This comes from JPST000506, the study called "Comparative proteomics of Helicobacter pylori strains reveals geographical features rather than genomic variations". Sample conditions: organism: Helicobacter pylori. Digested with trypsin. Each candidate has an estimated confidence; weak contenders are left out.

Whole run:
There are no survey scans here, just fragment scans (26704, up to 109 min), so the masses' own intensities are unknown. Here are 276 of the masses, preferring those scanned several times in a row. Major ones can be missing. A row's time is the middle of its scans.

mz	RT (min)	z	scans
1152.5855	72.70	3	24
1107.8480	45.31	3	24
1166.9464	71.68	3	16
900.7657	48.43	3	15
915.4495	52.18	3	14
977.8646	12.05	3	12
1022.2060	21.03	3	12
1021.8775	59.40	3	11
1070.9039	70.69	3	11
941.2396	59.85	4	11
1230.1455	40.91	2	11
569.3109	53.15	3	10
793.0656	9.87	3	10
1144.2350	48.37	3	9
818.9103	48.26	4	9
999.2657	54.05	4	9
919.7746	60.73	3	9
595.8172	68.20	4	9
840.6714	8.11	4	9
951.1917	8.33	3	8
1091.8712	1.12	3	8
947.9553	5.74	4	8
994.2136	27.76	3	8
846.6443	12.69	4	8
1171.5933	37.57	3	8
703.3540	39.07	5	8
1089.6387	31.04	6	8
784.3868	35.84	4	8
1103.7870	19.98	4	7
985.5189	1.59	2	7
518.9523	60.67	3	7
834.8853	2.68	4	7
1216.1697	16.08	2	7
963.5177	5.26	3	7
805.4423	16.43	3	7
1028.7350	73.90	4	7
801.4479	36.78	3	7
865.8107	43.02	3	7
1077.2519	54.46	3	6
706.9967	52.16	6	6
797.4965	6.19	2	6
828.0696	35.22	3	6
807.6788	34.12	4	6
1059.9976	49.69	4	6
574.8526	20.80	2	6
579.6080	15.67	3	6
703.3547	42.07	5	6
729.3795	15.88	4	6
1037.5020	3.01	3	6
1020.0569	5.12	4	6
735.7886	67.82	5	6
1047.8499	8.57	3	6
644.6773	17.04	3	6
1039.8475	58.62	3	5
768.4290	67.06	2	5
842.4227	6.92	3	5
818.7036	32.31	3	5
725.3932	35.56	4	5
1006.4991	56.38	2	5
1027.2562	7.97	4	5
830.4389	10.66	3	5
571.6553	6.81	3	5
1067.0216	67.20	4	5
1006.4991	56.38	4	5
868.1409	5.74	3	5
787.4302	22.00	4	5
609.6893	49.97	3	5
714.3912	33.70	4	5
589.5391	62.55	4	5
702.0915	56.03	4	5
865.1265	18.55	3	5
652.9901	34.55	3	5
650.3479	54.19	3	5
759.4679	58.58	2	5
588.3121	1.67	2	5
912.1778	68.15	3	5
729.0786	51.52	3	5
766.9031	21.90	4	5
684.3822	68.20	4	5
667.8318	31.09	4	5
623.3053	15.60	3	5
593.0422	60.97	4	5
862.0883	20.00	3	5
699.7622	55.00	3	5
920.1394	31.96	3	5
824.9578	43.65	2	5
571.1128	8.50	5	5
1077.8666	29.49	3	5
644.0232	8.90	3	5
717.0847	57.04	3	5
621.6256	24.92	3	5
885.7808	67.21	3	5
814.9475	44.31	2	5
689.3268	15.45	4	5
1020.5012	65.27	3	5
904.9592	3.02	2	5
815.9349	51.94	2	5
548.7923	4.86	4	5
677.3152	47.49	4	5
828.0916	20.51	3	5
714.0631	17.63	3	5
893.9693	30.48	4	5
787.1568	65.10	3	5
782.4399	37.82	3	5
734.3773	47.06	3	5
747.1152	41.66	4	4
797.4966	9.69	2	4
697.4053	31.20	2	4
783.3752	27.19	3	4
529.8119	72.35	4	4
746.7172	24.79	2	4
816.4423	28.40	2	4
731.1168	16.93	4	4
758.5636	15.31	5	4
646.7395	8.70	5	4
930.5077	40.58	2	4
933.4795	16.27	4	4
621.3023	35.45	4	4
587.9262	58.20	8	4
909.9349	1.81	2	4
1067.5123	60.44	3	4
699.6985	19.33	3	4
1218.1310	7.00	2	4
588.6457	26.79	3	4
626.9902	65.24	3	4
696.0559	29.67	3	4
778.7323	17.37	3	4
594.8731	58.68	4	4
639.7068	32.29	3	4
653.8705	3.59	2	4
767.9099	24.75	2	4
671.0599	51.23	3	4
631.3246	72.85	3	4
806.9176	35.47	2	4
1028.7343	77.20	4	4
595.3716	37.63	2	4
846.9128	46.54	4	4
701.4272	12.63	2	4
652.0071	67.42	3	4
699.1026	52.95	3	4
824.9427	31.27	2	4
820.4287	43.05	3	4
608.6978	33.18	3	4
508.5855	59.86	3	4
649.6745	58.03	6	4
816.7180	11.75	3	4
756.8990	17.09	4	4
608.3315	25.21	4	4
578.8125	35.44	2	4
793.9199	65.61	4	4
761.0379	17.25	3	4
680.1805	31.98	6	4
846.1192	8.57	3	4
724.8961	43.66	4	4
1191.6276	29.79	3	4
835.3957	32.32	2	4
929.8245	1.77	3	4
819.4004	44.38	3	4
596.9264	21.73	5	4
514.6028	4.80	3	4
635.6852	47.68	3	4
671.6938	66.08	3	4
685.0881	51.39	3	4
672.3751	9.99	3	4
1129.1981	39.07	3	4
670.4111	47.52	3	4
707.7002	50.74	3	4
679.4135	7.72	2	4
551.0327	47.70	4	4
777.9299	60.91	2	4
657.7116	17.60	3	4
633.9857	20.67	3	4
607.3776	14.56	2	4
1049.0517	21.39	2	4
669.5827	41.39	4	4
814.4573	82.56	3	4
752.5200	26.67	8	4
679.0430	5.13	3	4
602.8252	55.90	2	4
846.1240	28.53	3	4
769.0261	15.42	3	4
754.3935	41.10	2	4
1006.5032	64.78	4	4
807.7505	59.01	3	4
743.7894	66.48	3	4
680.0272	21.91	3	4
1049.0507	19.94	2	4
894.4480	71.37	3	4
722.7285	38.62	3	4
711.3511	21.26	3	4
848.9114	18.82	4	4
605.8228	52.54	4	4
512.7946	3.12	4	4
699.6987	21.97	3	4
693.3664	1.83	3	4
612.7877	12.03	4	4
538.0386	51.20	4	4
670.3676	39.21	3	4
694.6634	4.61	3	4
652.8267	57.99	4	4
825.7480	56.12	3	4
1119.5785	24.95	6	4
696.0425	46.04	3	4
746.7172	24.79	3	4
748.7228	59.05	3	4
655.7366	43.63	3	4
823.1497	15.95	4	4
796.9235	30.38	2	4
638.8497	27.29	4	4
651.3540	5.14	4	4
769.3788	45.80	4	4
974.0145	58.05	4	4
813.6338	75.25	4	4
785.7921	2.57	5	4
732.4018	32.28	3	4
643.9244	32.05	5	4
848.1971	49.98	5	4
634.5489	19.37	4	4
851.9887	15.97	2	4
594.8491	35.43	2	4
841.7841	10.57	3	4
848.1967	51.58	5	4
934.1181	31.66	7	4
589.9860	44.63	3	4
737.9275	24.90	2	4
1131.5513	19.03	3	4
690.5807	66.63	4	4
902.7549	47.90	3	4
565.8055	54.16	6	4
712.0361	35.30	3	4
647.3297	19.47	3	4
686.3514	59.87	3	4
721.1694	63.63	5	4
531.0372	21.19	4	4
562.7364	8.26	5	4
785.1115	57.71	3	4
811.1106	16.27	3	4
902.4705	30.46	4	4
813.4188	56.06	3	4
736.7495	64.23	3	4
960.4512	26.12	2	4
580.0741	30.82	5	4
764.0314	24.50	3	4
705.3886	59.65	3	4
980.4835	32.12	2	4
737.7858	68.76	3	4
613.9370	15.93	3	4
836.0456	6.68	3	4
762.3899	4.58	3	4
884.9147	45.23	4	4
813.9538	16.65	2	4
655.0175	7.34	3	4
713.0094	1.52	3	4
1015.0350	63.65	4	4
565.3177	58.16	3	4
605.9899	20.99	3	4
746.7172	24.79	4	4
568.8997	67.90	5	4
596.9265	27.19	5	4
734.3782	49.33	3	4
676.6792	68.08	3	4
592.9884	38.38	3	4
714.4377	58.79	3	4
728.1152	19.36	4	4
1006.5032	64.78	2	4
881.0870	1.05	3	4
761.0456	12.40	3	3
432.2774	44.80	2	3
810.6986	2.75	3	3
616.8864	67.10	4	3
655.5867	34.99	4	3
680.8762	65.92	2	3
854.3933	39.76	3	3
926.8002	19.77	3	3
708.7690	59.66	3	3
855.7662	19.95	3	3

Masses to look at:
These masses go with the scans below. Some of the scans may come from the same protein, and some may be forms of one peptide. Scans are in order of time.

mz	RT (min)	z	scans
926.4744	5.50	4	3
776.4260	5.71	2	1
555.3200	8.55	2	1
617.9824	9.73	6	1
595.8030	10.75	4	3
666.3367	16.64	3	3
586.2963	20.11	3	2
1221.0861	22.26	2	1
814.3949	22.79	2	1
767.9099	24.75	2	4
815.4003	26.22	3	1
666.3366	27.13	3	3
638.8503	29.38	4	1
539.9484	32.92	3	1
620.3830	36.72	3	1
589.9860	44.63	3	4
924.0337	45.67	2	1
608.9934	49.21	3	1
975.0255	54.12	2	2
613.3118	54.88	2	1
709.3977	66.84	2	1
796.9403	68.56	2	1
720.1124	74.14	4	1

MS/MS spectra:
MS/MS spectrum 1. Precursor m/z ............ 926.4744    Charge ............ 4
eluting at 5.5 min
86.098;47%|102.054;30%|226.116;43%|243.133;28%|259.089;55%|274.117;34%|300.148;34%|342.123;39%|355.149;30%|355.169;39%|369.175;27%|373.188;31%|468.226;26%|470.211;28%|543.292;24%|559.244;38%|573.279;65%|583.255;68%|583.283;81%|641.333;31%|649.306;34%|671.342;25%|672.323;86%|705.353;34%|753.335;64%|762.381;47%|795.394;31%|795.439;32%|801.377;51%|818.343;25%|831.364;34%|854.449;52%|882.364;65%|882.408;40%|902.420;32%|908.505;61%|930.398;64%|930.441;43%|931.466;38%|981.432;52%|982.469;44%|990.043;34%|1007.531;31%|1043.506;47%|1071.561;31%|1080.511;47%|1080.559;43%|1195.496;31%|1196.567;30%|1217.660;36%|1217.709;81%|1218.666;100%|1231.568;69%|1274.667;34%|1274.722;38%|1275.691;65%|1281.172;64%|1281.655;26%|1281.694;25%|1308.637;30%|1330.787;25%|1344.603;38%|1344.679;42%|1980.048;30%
Identified fragments: no assignments
Candidate sequences: unknown

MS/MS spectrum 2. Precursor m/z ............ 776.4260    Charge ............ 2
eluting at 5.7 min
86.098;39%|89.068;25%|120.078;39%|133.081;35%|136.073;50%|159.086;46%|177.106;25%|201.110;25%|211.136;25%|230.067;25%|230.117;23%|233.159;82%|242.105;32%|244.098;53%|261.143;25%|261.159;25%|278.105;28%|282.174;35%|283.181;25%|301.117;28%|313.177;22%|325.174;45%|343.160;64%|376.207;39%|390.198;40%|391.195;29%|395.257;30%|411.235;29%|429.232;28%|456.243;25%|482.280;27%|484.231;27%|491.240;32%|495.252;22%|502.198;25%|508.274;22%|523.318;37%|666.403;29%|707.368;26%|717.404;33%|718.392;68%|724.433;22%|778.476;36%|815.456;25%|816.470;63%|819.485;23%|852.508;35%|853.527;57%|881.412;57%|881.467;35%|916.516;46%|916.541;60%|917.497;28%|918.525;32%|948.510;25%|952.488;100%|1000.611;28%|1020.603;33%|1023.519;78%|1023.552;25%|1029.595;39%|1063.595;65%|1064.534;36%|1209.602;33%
Identified fragments: 86.10 [L/I immonium], 120.08 [F immonium], 261.16 [b2], 390.20 [b3], 916.52 [y8], 917.50 [b8], 1063.60 [y9]
Candidate sequences: {"LFEVFPLALM(ox)VEK": 0.90}

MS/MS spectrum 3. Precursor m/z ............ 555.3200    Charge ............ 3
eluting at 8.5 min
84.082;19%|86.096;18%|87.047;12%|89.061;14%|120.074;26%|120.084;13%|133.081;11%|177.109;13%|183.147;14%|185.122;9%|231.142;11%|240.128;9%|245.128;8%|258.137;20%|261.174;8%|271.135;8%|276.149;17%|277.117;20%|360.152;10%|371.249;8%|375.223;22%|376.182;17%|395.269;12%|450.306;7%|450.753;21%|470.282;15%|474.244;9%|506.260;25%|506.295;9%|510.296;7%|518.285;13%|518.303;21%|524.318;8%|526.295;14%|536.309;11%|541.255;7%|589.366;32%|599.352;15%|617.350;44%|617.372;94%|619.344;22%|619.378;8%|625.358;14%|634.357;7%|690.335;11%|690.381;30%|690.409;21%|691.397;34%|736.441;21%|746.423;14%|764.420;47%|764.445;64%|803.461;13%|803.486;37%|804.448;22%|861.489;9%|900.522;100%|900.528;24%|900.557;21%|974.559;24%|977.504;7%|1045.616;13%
Identified fragments: 86.10 [L/I immonium], 371.25 [b3-H2O], 375.22 [y3], 506.26 [y4], 518.30 [b4], 589.37 [a5], 599.35 [b5-H2O], 617.37 [b5], 619.34 [y5], 690.38 [y6], 736.44 [a6], 746.42 [b6-H2O], 764.45 [b6], 803.46 [y7], 861.49 [b7], 900.52 [y8], 974.56 [b8], 1045.62 [b9]
Candidate sequences: {"KLFEVFPLALMVEK": 0.99}

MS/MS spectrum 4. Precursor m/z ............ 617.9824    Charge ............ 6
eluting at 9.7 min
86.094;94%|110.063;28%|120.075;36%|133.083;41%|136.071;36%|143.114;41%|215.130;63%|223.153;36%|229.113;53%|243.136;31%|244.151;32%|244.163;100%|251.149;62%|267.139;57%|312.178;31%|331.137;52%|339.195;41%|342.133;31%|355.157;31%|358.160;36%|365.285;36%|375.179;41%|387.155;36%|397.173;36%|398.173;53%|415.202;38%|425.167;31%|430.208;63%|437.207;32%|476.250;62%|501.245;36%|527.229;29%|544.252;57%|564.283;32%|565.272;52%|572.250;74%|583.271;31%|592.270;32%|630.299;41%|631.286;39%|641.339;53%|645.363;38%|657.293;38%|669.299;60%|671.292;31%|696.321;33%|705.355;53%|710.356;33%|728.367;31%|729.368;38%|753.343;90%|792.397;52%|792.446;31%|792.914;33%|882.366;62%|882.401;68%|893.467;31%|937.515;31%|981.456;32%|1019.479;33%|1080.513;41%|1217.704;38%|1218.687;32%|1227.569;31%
Identified fragments: no assignments
Candidate sequences: unidentified

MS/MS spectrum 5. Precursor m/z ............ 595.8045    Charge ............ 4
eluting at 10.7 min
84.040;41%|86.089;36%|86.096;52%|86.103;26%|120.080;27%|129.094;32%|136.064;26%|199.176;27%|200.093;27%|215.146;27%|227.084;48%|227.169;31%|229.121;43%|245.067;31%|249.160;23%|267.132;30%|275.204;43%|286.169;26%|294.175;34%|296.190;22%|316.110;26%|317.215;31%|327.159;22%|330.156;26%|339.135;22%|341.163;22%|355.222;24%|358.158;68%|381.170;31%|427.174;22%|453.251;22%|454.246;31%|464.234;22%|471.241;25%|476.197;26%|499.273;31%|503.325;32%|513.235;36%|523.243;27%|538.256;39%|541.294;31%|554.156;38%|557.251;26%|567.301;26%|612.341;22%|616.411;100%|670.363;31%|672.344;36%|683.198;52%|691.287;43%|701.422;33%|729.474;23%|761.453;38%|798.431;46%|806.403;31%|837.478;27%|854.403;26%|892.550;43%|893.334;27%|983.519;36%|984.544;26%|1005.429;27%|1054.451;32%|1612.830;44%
Identified fragments: 86.10 [L/I immonium], 275.20 [y2], 358.16 [b3], 471.24 [b4], 806.40 [y14²⁺], 983.52 [y8]
Candidate sequences: {"EDIIAQVPEATMVSVYMDLKK": 0.90}

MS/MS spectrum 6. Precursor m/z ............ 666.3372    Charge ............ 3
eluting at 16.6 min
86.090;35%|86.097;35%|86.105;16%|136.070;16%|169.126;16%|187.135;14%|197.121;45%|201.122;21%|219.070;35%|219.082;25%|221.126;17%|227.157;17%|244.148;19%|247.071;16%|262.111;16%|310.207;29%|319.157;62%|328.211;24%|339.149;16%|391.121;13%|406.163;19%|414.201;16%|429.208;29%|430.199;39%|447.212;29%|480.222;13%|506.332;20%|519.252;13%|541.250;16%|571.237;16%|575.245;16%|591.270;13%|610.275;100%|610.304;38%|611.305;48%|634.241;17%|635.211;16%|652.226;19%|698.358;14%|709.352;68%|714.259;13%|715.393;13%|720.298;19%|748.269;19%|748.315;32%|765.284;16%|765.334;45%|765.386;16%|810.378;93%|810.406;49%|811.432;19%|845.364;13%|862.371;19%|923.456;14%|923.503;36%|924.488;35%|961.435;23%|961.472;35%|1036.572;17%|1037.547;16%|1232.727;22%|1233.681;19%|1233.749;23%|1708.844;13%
Identified fragments: 86.10 [L/I immonium], 219.08 [a2], 247.07 [b2], 310.21 [int. IPV], 319.16 [y2], 391.12 [b4], 429.21 [y3-H2O], 430.20 [y3-NH3], 447.21 [y3], 610.28 [y4], 634.24 [b6-H2O], 635.21 [b6-NH3], 652.23 [b6], 709.35 [y5], 765.33 [b7], 810.41 [y6], 845.36 [b8-NH3], 862.37 [b8], 923.46 [y7], 961.44 [b9], 1036.57 [y8]
Candidate sequences: {"DMGSFNIPVIITVYQD(cam)K": 0.60, "DMGSFNIPVIITVYQDK(cam)": 0.15}
The site of the modification is ambiguous.

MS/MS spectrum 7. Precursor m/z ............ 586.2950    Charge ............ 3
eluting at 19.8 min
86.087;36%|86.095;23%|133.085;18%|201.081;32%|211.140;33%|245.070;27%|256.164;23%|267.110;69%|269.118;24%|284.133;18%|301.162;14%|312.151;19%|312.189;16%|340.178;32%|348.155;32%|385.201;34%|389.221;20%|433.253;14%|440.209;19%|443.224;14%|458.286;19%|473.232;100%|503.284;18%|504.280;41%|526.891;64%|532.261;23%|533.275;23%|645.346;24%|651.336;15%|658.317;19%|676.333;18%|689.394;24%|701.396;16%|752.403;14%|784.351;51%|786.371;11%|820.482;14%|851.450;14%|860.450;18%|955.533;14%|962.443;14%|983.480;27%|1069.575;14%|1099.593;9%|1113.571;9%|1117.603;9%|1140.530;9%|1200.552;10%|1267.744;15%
Identified fragments: no assignments
Candidate sequences: unassigned

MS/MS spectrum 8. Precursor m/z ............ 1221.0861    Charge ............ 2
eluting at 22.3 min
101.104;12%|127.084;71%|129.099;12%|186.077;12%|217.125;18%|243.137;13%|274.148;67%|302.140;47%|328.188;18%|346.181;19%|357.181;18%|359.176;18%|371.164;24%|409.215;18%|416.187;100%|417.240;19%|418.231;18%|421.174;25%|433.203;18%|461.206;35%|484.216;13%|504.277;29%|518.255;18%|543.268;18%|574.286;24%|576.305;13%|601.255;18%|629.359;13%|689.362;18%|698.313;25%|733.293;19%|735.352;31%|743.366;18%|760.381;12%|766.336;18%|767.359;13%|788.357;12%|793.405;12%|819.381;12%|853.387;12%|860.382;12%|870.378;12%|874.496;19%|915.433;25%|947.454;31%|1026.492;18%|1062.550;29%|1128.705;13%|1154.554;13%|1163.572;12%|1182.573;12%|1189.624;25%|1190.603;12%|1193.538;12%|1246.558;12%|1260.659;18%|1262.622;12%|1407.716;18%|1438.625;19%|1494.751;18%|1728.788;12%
Identified fragments: 417.24 [y4], 504.28 [y5], 689.36 [y7], 743.37 [y8-NH3], 760.38 [y8], 1260.66 [y13], 1407.72 [y14]
Candidate sequences: {"NFNPFKDNGFAQGMLANASAQAK": 0.90}

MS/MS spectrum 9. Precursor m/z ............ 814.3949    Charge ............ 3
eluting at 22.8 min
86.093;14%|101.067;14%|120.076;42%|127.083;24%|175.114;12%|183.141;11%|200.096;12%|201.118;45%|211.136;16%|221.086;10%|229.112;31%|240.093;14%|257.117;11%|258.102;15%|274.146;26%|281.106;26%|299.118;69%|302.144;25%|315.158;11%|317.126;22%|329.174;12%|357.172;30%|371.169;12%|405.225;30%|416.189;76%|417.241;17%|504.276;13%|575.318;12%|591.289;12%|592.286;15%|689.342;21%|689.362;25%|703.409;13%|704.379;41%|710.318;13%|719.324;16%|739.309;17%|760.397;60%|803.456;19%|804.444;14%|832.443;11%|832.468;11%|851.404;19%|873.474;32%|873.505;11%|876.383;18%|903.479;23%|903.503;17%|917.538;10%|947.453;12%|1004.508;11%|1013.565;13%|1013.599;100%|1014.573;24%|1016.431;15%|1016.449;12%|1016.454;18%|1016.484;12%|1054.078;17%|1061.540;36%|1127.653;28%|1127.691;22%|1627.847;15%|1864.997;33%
Same neutral mass as scan 8, at another charge. Recurring here: that scan's y4, y5, y7 and y8.
Identified fragments: 417.24 [y4], 504.28 [y5], 575.32 [y6], 689.34 [y20³⁺], 689.36 [y7], 710.32 [b13-H2O²⁺], 719.32 [b13²⁺], 760.40 [y8], 873.47 [y9], 1004.51 [y10], 1016.45 [b9-H2O], 1061.54 [y11]
Candidate sequences: {"NFNPFKDNGFAQGMLANASAQAK": 0.90}

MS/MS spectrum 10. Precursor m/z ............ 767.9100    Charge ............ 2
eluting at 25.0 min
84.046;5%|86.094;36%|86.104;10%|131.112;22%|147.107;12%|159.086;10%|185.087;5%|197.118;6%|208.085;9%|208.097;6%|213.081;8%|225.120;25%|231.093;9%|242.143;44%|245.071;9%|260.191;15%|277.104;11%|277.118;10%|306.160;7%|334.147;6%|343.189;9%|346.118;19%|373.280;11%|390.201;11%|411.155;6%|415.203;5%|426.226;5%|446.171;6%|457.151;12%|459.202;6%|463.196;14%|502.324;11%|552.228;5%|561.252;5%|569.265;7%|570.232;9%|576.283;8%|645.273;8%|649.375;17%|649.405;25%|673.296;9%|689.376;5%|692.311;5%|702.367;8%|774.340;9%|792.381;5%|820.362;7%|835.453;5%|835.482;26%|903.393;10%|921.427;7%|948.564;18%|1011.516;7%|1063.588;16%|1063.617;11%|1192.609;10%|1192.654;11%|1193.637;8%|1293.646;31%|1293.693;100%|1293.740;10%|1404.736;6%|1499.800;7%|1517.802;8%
Identified fragments: 84.05 [E-H2O immonium], 86.09 [L/I immonium], 225.12 [b2-NH3], 373.28 [y3], 415.20 [int. DLW], 502.32 [y4], 569.27 [b5-H2O], 570.23 [b5-NH3], 576.28 [int. LWFE], 649.41 [y5], 702.37 [y11-H2O²⁺], 835.48 [y6], 948.56 [y7], 1063.59 [y8], 1192.61 [y9], 1293.69 [y10], 1404.74 [y11-NH3]
Candidate sequences: {"LQTEDLWFEILK": 0.99}

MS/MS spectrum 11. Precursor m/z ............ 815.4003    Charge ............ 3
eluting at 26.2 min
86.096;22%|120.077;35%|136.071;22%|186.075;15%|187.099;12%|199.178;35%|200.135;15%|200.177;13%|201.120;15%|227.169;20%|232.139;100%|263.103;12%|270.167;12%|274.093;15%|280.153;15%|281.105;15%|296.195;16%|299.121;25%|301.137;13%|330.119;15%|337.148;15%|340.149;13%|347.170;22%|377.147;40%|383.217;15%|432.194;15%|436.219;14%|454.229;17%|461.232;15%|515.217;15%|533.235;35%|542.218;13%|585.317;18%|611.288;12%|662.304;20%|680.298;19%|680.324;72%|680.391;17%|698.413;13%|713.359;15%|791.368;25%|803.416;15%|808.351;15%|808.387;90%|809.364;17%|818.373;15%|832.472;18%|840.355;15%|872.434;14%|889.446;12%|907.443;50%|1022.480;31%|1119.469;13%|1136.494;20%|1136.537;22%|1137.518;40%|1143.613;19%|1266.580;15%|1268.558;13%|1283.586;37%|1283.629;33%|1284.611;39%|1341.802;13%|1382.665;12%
Identified fragments: 86.10 [L/I immonium], 199.18 [a2], 232.14 [y2], 296.20 [b3-H2O], 347.17 [y3], 377.15 [int. FND], 454.23 [y7²⁺], 662.30 [y5-H2O], 680.32 [y5], 680.39 [b7-H2O], 698.41 [b7], 791.37 [y6-NH3], 808.39 [y6], 889.45 [y7-H2O], 907.44 [y7], 1022.48 [y8], 1119.47 [y9-NH3], 1136.49 [y9], 1143.61 [b11-H2O], 1266.58 [y10-NH3], 1283.59 [y10], 1382.67 [y11]
Candidate sequences: {"LLSSPTVYNSVFNDVQFWDGR": 0.99}

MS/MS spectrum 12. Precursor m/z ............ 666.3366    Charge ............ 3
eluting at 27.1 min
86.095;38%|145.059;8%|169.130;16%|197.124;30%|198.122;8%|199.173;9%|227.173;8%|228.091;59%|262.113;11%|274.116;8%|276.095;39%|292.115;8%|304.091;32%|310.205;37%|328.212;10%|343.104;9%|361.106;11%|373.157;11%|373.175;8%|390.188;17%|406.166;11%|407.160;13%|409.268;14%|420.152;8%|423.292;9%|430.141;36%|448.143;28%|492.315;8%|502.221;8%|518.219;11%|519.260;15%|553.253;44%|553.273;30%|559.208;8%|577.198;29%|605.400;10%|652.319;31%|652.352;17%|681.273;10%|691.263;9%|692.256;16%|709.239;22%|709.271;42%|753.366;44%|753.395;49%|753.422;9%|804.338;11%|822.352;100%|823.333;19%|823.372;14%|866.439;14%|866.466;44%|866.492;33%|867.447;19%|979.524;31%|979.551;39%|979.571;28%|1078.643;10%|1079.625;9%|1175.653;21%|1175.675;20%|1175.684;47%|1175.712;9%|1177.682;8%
Identified fragments: 86.10 [L/I immonium], 145.06 [a1], 227.17 [int. II], 304.09 [b2], 343.10 [b3-H2O], 373.18 [y3-NH3], 420.15 [a4], 423.29 [int. IPVI], 430.14 [b4-H2O], 448.14 [b4], 553.25 [y4], 577.20 [b5-H2O], 652.32 [y5], 691.26 [b6-H2O], 709.27 [b6], 753.37 [y6], 804.34 [b7-H2O], 822.35 [b7], 866.47 [y7], 979.55 [y8], 1175.68 [y10]
Candidate sequences: {"(cam)-DMGSFNIPVIITVYQDK": 0.55, "D(cam)MGSFNIPVIITVYQDK": 0.10, "DM(cam)GSFNIPVIITVYQDK": 0.05}
The site of the modification is ambiguous.

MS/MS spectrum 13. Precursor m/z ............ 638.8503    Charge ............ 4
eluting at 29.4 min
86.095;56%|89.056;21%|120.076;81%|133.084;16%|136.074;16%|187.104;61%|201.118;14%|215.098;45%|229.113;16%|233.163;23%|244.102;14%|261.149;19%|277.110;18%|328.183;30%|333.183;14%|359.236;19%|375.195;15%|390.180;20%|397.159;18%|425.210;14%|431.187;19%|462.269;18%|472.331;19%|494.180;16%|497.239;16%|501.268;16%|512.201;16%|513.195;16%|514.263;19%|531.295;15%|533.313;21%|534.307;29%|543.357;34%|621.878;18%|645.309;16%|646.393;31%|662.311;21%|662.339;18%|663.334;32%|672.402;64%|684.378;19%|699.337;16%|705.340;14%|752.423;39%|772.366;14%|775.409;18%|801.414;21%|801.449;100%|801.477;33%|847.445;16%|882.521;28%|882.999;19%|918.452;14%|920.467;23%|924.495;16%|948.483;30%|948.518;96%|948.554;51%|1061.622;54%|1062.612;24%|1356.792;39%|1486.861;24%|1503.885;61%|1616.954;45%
Identified fragments: 86.10 [L/I immonium], 390.18 [int. NFQ], 497.24 [b5-NH3], 514.26 [b5], 621.88 [y11²⁺], 672.40 [y6], 752.42 [y13²⁺], 772.37 [b7-NH3], 882.52 [y15²⁺], 918.45 [b8-H2O], 1356.79 [y12], 1503.89 [y13], 1616.95 [y14]
Candidate sequences: {"INTANFQFLFNLGLRMNLARAK": 0.90}

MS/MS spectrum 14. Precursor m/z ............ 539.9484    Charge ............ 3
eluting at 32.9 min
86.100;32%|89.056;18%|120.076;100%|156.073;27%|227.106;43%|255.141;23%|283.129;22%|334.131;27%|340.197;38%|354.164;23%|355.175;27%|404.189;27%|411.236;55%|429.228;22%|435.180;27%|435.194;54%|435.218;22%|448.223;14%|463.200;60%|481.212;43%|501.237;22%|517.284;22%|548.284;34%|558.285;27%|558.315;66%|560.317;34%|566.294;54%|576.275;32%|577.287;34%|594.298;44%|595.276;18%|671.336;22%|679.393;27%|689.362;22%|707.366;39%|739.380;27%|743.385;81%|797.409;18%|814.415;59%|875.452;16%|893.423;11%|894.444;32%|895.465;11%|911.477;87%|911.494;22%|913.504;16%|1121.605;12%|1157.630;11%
Identified fragments: 340.20 [y3], 411.24 [y4], 463.20 [b4-H2O], 481.21 [b4], 558.32 [y5], 566.29 [a5], 576.28 [b5-H2O], 594.30 [b5], 689.36 [b6-H2O], 707.37 [b6], 743.39 [y7], 797.41 [y8-NH3], 814.42 [y8], 875.45 [b8], 894.44 [y9-NH3], 911.48 [y9]
Candidate sequences: {"EGFFILPANAFALAH": 0.99}

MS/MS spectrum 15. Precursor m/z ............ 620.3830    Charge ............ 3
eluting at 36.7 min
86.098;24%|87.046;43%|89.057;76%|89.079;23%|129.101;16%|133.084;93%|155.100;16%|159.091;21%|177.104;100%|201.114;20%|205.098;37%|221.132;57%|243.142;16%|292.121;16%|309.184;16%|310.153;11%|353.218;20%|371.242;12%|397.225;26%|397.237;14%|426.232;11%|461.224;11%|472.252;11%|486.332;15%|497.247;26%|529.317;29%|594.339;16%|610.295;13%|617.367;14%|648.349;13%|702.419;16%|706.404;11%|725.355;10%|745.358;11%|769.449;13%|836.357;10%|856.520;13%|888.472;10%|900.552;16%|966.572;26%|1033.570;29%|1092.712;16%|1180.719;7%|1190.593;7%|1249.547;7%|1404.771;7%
Identified fragments: no assignments
Candidate sequences: no confident match

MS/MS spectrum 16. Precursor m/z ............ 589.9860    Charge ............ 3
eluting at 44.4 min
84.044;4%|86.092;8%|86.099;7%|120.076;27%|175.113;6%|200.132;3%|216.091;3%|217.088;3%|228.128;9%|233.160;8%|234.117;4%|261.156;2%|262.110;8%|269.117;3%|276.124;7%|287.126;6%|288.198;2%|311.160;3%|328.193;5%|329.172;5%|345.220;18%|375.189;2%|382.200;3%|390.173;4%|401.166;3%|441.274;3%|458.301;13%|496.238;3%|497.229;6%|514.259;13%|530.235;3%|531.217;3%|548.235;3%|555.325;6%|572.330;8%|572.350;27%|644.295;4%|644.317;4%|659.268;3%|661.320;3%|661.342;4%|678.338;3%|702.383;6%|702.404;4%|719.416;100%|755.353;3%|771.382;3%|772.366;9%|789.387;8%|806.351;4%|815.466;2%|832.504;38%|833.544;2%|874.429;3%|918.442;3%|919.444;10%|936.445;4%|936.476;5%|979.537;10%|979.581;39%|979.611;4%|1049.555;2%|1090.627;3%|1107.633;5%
Against scan 13, this peptide measures about 784.44 Da lighter. The peaks in common include scan 13's b5. Moved by the same mass: scan 13's y12 to 572.35 (y5 here), y14 to 832.50 (y7 here).
Identified fragments: 84.04 [Q-NH3 immonium], 86.10 [L/I immonium], 288.20 [y2], 328.19 [y3-NH3], 345.22 [y3], 390.17 [int. NFQ], 441.27 [y4-NH3], 458.30 [y4], 497.23 [b5-NH3], 514.26 [b5], 555.33 [y5-NH3], 572.35 [y5], 644.30 [b6-NH3], 661.32 [b6], 702.38 [y6-NH3], 719.42 [y6], 771.38 [b7-H2O], 772.37 [b7-NH3], 789.39 [b7], 815.47 [y7-NH3], 832.50 [y7], 918.44 [b8-H2O], 919.44 [b8-NH3], 936.45 [b8], 979.58 [y8], 1049.56 [b9], 1107.63 [y9]
Candidate sequences: {"INTANFQFLFNLGLR": 0.99}

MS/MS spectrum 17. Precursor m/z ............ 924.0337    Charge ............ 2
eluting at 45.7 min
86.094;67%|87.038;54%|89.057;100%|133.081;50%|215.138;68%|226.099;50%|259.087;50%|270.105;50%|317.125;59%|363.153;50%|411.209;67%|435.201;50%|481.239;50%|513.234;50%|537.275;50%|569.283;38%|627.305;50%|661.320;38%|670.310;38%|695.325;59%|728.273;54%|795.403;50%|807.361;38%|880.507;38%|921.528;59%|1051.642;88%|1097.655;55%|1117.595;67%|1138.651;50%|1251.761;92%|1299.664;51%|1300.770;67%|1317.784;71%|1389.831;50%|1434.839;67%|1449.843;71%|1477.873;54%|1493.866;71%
Identified fragments: no assignments
Candidate sequences: unassigned

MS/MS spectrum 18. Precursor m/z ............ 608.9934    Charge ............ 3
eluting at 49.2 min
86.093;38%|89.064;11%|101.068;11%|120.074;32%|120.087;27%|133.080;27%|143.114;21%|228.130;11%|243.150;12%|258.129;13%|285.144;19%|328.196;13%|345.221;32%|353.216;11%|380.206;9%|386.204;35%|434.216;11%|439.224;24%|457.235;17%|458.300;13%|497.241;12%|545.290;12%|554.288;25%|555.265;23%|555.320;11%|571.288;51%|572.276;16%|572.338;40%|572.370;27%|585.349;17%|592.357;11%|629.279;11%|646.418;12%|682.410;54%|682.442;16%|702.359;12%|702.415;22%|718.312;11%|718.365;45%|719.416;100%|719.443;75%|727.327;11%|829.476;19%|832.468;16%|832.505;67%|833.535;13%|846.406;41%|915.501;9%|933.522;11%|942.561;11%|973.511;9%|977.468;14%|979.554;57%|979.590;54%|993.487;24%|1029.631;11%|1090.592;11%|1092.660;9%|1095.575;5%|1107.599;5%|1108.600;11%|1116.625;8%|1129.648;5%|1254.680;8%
Compared with scan 16, this peptide measures about 57.02 Da heavier. Recurring here: that scan's y3, y4, y6, y7 and y8. Moved by the same mass: scan 16's b5 to 571.29, b7 to 846.41, b8 to 993.49.
Identified fragments: 328.20 [y3-NH3], 345.22 [y3], 386.20 [b3], 439.22 [b4-H2O], 457.24 [b4], 458.30 [y4], 555.32 [y5-NH3], 571.29 [b5], 718.37 [b6], 719.42 [y6], 832.51 [y7], 846.41 [b7], 979.59 [y8], 993.49 [b8], 1090.59 [y9-NH3], 1254.68 [y10]
Candidate sequences: {"(cam)-INTANFQFLFNLGLR": 0.70}

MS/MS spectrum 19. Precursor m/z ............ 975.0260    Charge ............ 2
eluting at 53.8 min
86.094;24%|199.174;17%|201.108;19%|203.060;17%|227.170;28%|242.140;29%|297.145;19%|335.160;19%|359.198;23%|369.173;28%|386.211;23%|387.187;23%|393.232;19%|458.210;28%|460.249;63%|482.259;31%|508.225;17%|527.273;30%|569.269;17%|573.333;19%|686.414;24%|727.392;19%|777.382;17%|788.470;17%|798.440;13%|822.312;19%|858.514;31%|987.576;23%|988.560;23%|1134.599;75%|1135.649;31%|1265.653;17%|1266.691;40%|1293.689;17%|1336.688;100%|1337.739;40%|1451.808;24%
Identified fragments: 86.09 [L/I immonium], 359.20 [y3], 387.19 [int. IADS], 460.25 [y4], 482.26 [b5-H2O], 573.33 [y5], 686.41 [y6], 858.51 [y8], 1134.60 [y10], 1265.65 [y11], 1336.69 [y12]
Candidate sequences: {"LIADSIAMFEATLITPSR": 0.90}

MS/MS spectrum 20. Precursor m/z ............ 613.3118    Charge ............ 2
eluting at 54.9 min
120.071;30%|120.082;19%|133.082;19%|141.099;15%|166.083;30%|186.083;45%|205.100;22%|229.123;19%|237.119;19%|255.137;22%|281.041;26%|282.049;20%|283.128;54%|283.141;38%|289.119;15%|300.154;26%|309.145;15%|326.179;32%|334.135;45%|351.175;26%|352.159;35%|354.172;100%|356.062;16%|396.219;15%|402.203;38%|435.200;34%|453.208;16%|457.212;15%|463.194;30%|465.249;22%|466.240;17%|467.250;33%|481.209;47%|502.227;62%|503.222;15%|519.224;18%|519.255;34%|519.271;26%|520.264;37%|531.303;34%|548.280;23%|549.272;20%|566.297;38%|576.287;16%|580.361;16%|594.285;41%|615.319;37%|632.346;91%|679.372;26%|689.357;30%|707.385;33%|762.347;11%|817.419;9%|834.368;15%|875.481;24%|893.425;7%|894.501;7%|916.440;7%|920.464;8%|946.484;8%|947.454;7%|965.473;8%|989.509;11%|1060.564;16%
Relative to scan 14, the neutral mass is about 392.21 Da lighter. The peaks in common include that scan's b4 and b5. Shifted by that mass: scan 14's y9 to 519.26 (y5 here).
Identified fragments: 120.08 [F immonium], 166.08 [y1], 237.12 [y2], 283.14 [int. PAN], 334.14 [b3], 463.19 [b4-H2O], 465.25 [int. GFFI], 481.21 [b4], 502.23 [y5-NH3], 519.26 [y5], 566.30 [a5], 576.29 [b5-H2O], 594.29 [b5], 615.32 [y6-NH3], 632.35 [y6], 689.36 [b6-H2O], 707.39 [b6], 875.48 [b8], 989.51 [b9], 1060.56 [b10]
Candidate sequences: {"EGFFILPANAF": 0.99}

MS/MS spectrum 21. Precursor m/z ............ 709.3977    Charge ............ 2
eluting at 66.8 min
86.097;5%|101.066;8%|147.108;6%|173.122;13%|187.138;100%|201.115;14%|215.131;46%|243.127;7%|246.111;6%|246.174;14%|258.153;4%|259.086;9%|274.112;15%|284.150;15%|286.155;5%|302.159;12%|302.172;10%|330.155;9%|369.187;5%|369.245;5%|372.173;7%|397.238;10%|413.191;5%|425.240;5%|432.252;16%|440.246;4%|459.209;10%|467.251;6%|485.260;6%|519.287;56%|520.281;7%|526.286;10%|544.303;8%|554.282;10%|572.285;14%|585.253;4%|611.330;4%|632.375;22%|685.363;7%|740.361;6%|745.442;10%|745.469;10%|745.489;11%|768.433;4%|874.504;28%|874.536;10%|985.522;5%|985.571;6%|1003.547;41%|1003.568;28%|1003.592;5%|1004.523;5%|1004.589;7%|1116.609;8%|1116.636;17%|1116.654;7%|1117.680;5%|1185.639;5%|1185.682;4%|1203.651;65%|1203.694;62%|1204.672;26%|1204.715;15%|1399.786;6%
Identified fragments: 86.10 [L/I immonium], 302.17 [b3], 397.24 [b4-H2O], 459.21 [int. SLEE], 485.26 [int. LEEL], 519.29 [y4], 526.29 [b5-H2O], 544.30 [b5], 632.38 [y5], 745.47 [y6], 874.50 [y7], 985.52 [y8-H2O], 1003.55 [y8], 1116.64 [y9], 1185.64 [y10-H2O], 1203.65 [y10]
Candidate sequences: {"TLSLEELISWVK": 0.99}

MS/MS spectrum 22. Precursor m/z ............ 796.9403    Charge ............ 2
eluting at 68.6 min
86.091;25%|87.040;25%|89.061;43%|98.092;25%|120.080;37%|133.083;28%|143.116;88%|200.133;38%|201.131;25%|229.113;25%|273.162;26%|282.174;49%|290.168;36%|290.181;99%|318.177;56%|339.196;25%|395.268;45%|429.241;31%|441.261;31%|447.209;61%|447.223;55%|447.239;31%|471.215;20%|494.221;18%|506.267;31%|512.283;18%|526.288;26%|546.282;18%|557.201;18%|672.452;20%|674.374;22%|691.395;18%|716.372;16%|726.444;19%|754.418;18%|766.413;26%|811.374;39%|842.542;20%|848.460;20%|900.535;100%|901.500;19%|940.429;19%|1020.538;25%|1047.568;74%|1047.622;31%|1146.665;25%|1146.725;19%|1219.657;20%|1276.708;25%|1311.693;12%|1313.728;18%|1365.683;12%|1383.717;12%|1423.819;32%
Identified fragments: 120.08 [F immonium], 143.12 [a1], 290.18 [a2], 318.18 [b2], 395.27 [int. PLAL], 447.22 [b3], 506.27 [y4], 546.28 [b4], 900.54 [y8], 1146.67 [y10]
Candidate sequences: {"(cam)-LFEVFPLALMVEK": 0.35}

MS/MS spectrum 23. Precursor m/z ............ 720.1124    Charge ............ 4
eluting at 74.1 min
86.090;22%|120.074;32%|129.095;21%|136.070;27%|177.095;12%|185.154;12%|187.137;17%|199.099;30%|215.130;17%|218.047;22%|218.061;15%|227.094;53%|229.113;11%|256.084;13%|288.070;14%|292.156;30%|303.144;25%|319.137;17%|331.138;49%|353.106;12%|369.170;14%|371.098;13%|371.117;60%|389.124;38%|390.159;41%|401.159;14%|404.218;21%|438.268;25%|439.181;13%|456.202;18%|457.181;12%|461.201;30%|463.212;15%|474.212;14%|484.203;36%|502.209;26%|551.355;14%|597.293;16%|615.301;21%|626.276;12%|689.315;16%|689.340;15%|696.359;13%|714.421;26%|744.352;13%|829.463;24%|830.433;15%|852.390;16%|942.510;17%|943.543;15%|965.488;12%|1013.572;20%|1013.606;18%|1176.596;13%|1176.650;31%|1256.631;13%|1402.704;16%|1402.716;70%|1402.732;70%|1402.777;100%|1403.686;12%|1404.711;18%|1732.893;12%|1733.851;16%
Identified fragments: 371.12 [b4-H2O], 389.12 [b4], 438.27 [y3], 484.20 [b5-H2O], 502.21 [b5], 551.36 [y4], 597.29 [b6-H2O], 615.30 [b6], 689.32 [int. PEYAID], 696.36 [b7-H2O], 714.42 [y5], 830.43 [y22³⁺], 1013.57 [y8], 1176.65 [y9], 1402.73 [y11], 1732.89 [y14]
Candidate sequences: {"DGDTILVGGFGLC(cam)GIPEYAIDYIYKK": 0.90}

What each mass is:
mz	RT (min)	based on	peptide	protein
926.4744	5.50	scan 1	not assigned	-
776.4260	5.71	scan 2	LFEVFPLALM(ox)VEK	fbp
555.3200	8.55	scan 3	KLFEVFPLALMVEK	fbp
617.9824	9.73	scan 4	not assigned	-
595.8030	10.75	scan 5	EDIIAQVPEATMVSVYMDLKK	rpoD
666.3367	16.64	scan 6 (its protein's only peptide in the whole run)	DMGSFNIPVIITVYQD(cam)K (uncertain)	rplK, if the peptide is right (rests on one peptide)
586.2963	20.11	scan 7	not assigned	-
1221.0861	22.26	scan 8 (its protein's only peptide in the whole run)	NFNPFKDNGFAQGMLANASAQAK	babA (rests on one peptide)
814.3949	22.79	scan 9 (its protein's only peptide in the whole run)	NFNPFKDNGFAQGMLANASAQAK	babA (rests on one peptide)
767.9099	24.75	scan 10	LQTEDLWFEILK	DUF342 domain-containing protein (A0AAE7P6C7)
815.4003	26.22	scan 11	LLSSPTVYNSVFNDVQFWDGR	Cytochrome C biogenesis protein CcsA (A0A1A9HA10)
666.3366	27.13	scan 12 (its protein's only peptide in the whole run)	(cam)-DMGSFNIPVIITVYQDK (uncertain)	rplK, if the peptide is right (rests on one peptide)
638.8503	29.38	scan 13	INTANFQFLFNLGLRMNLARAK	babB
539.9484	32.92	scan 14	EGFFILPANAFALAH	dcd
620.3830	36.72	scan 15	not assigned	-
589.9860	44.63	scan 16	INTANFQFLFNLGLR	babB
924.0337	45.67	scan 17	not assigned	-
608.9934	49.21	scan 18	(cam)-INTANFQFLFNLGLR (uncertain)	babB, if the peptide is right
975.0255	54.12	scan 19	LIADSIAMFEATLITPSR	Cytochrome C biogenesis protein CcsA (A0A1A9HA10)
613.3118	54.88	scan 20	EGFFILPANAF	dcd
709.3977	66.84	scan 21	TLSLEELISWVK	Succinyldiaminopimelate transaminase (A0A7K1P1V2)
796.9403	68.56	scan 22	(cam)-LFEVFPLALMVEK (only a guess)	fbp, if the peptide is right
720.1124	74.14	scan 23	DGDTILVGGFGLC(cam)GIPEYAIDYIYKK	scoA

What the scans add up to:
- Scans 2 and 3: 2 peptides of Fructose-1,6-bisphosphatase class 1 (fbp, Q9ZJ74). These scans cover residues 229-242 of its 290 residues. Scan 22 may belong here too.
- Scans 11 and 19: 2 peptides of Cytochrome C biogenesis protein CcsA (AA973_07025, A0A1A9HA10). These scans cover residues 116-136 and 189-206 of its 350 residues.
- Scans 13 and 16: 2 peptides of Adhesin-binding fucosylated histo-blood group antigen (babB, Q7WV74). These scans cover residues 673-694 of its 736 residues. Scan 18 may belong here too.
- Scans 14 and 20: 2 peptides of dCTP deaminase (dcd, Q9ZKD0). These scans cover residues 77-91 of its 188 residues.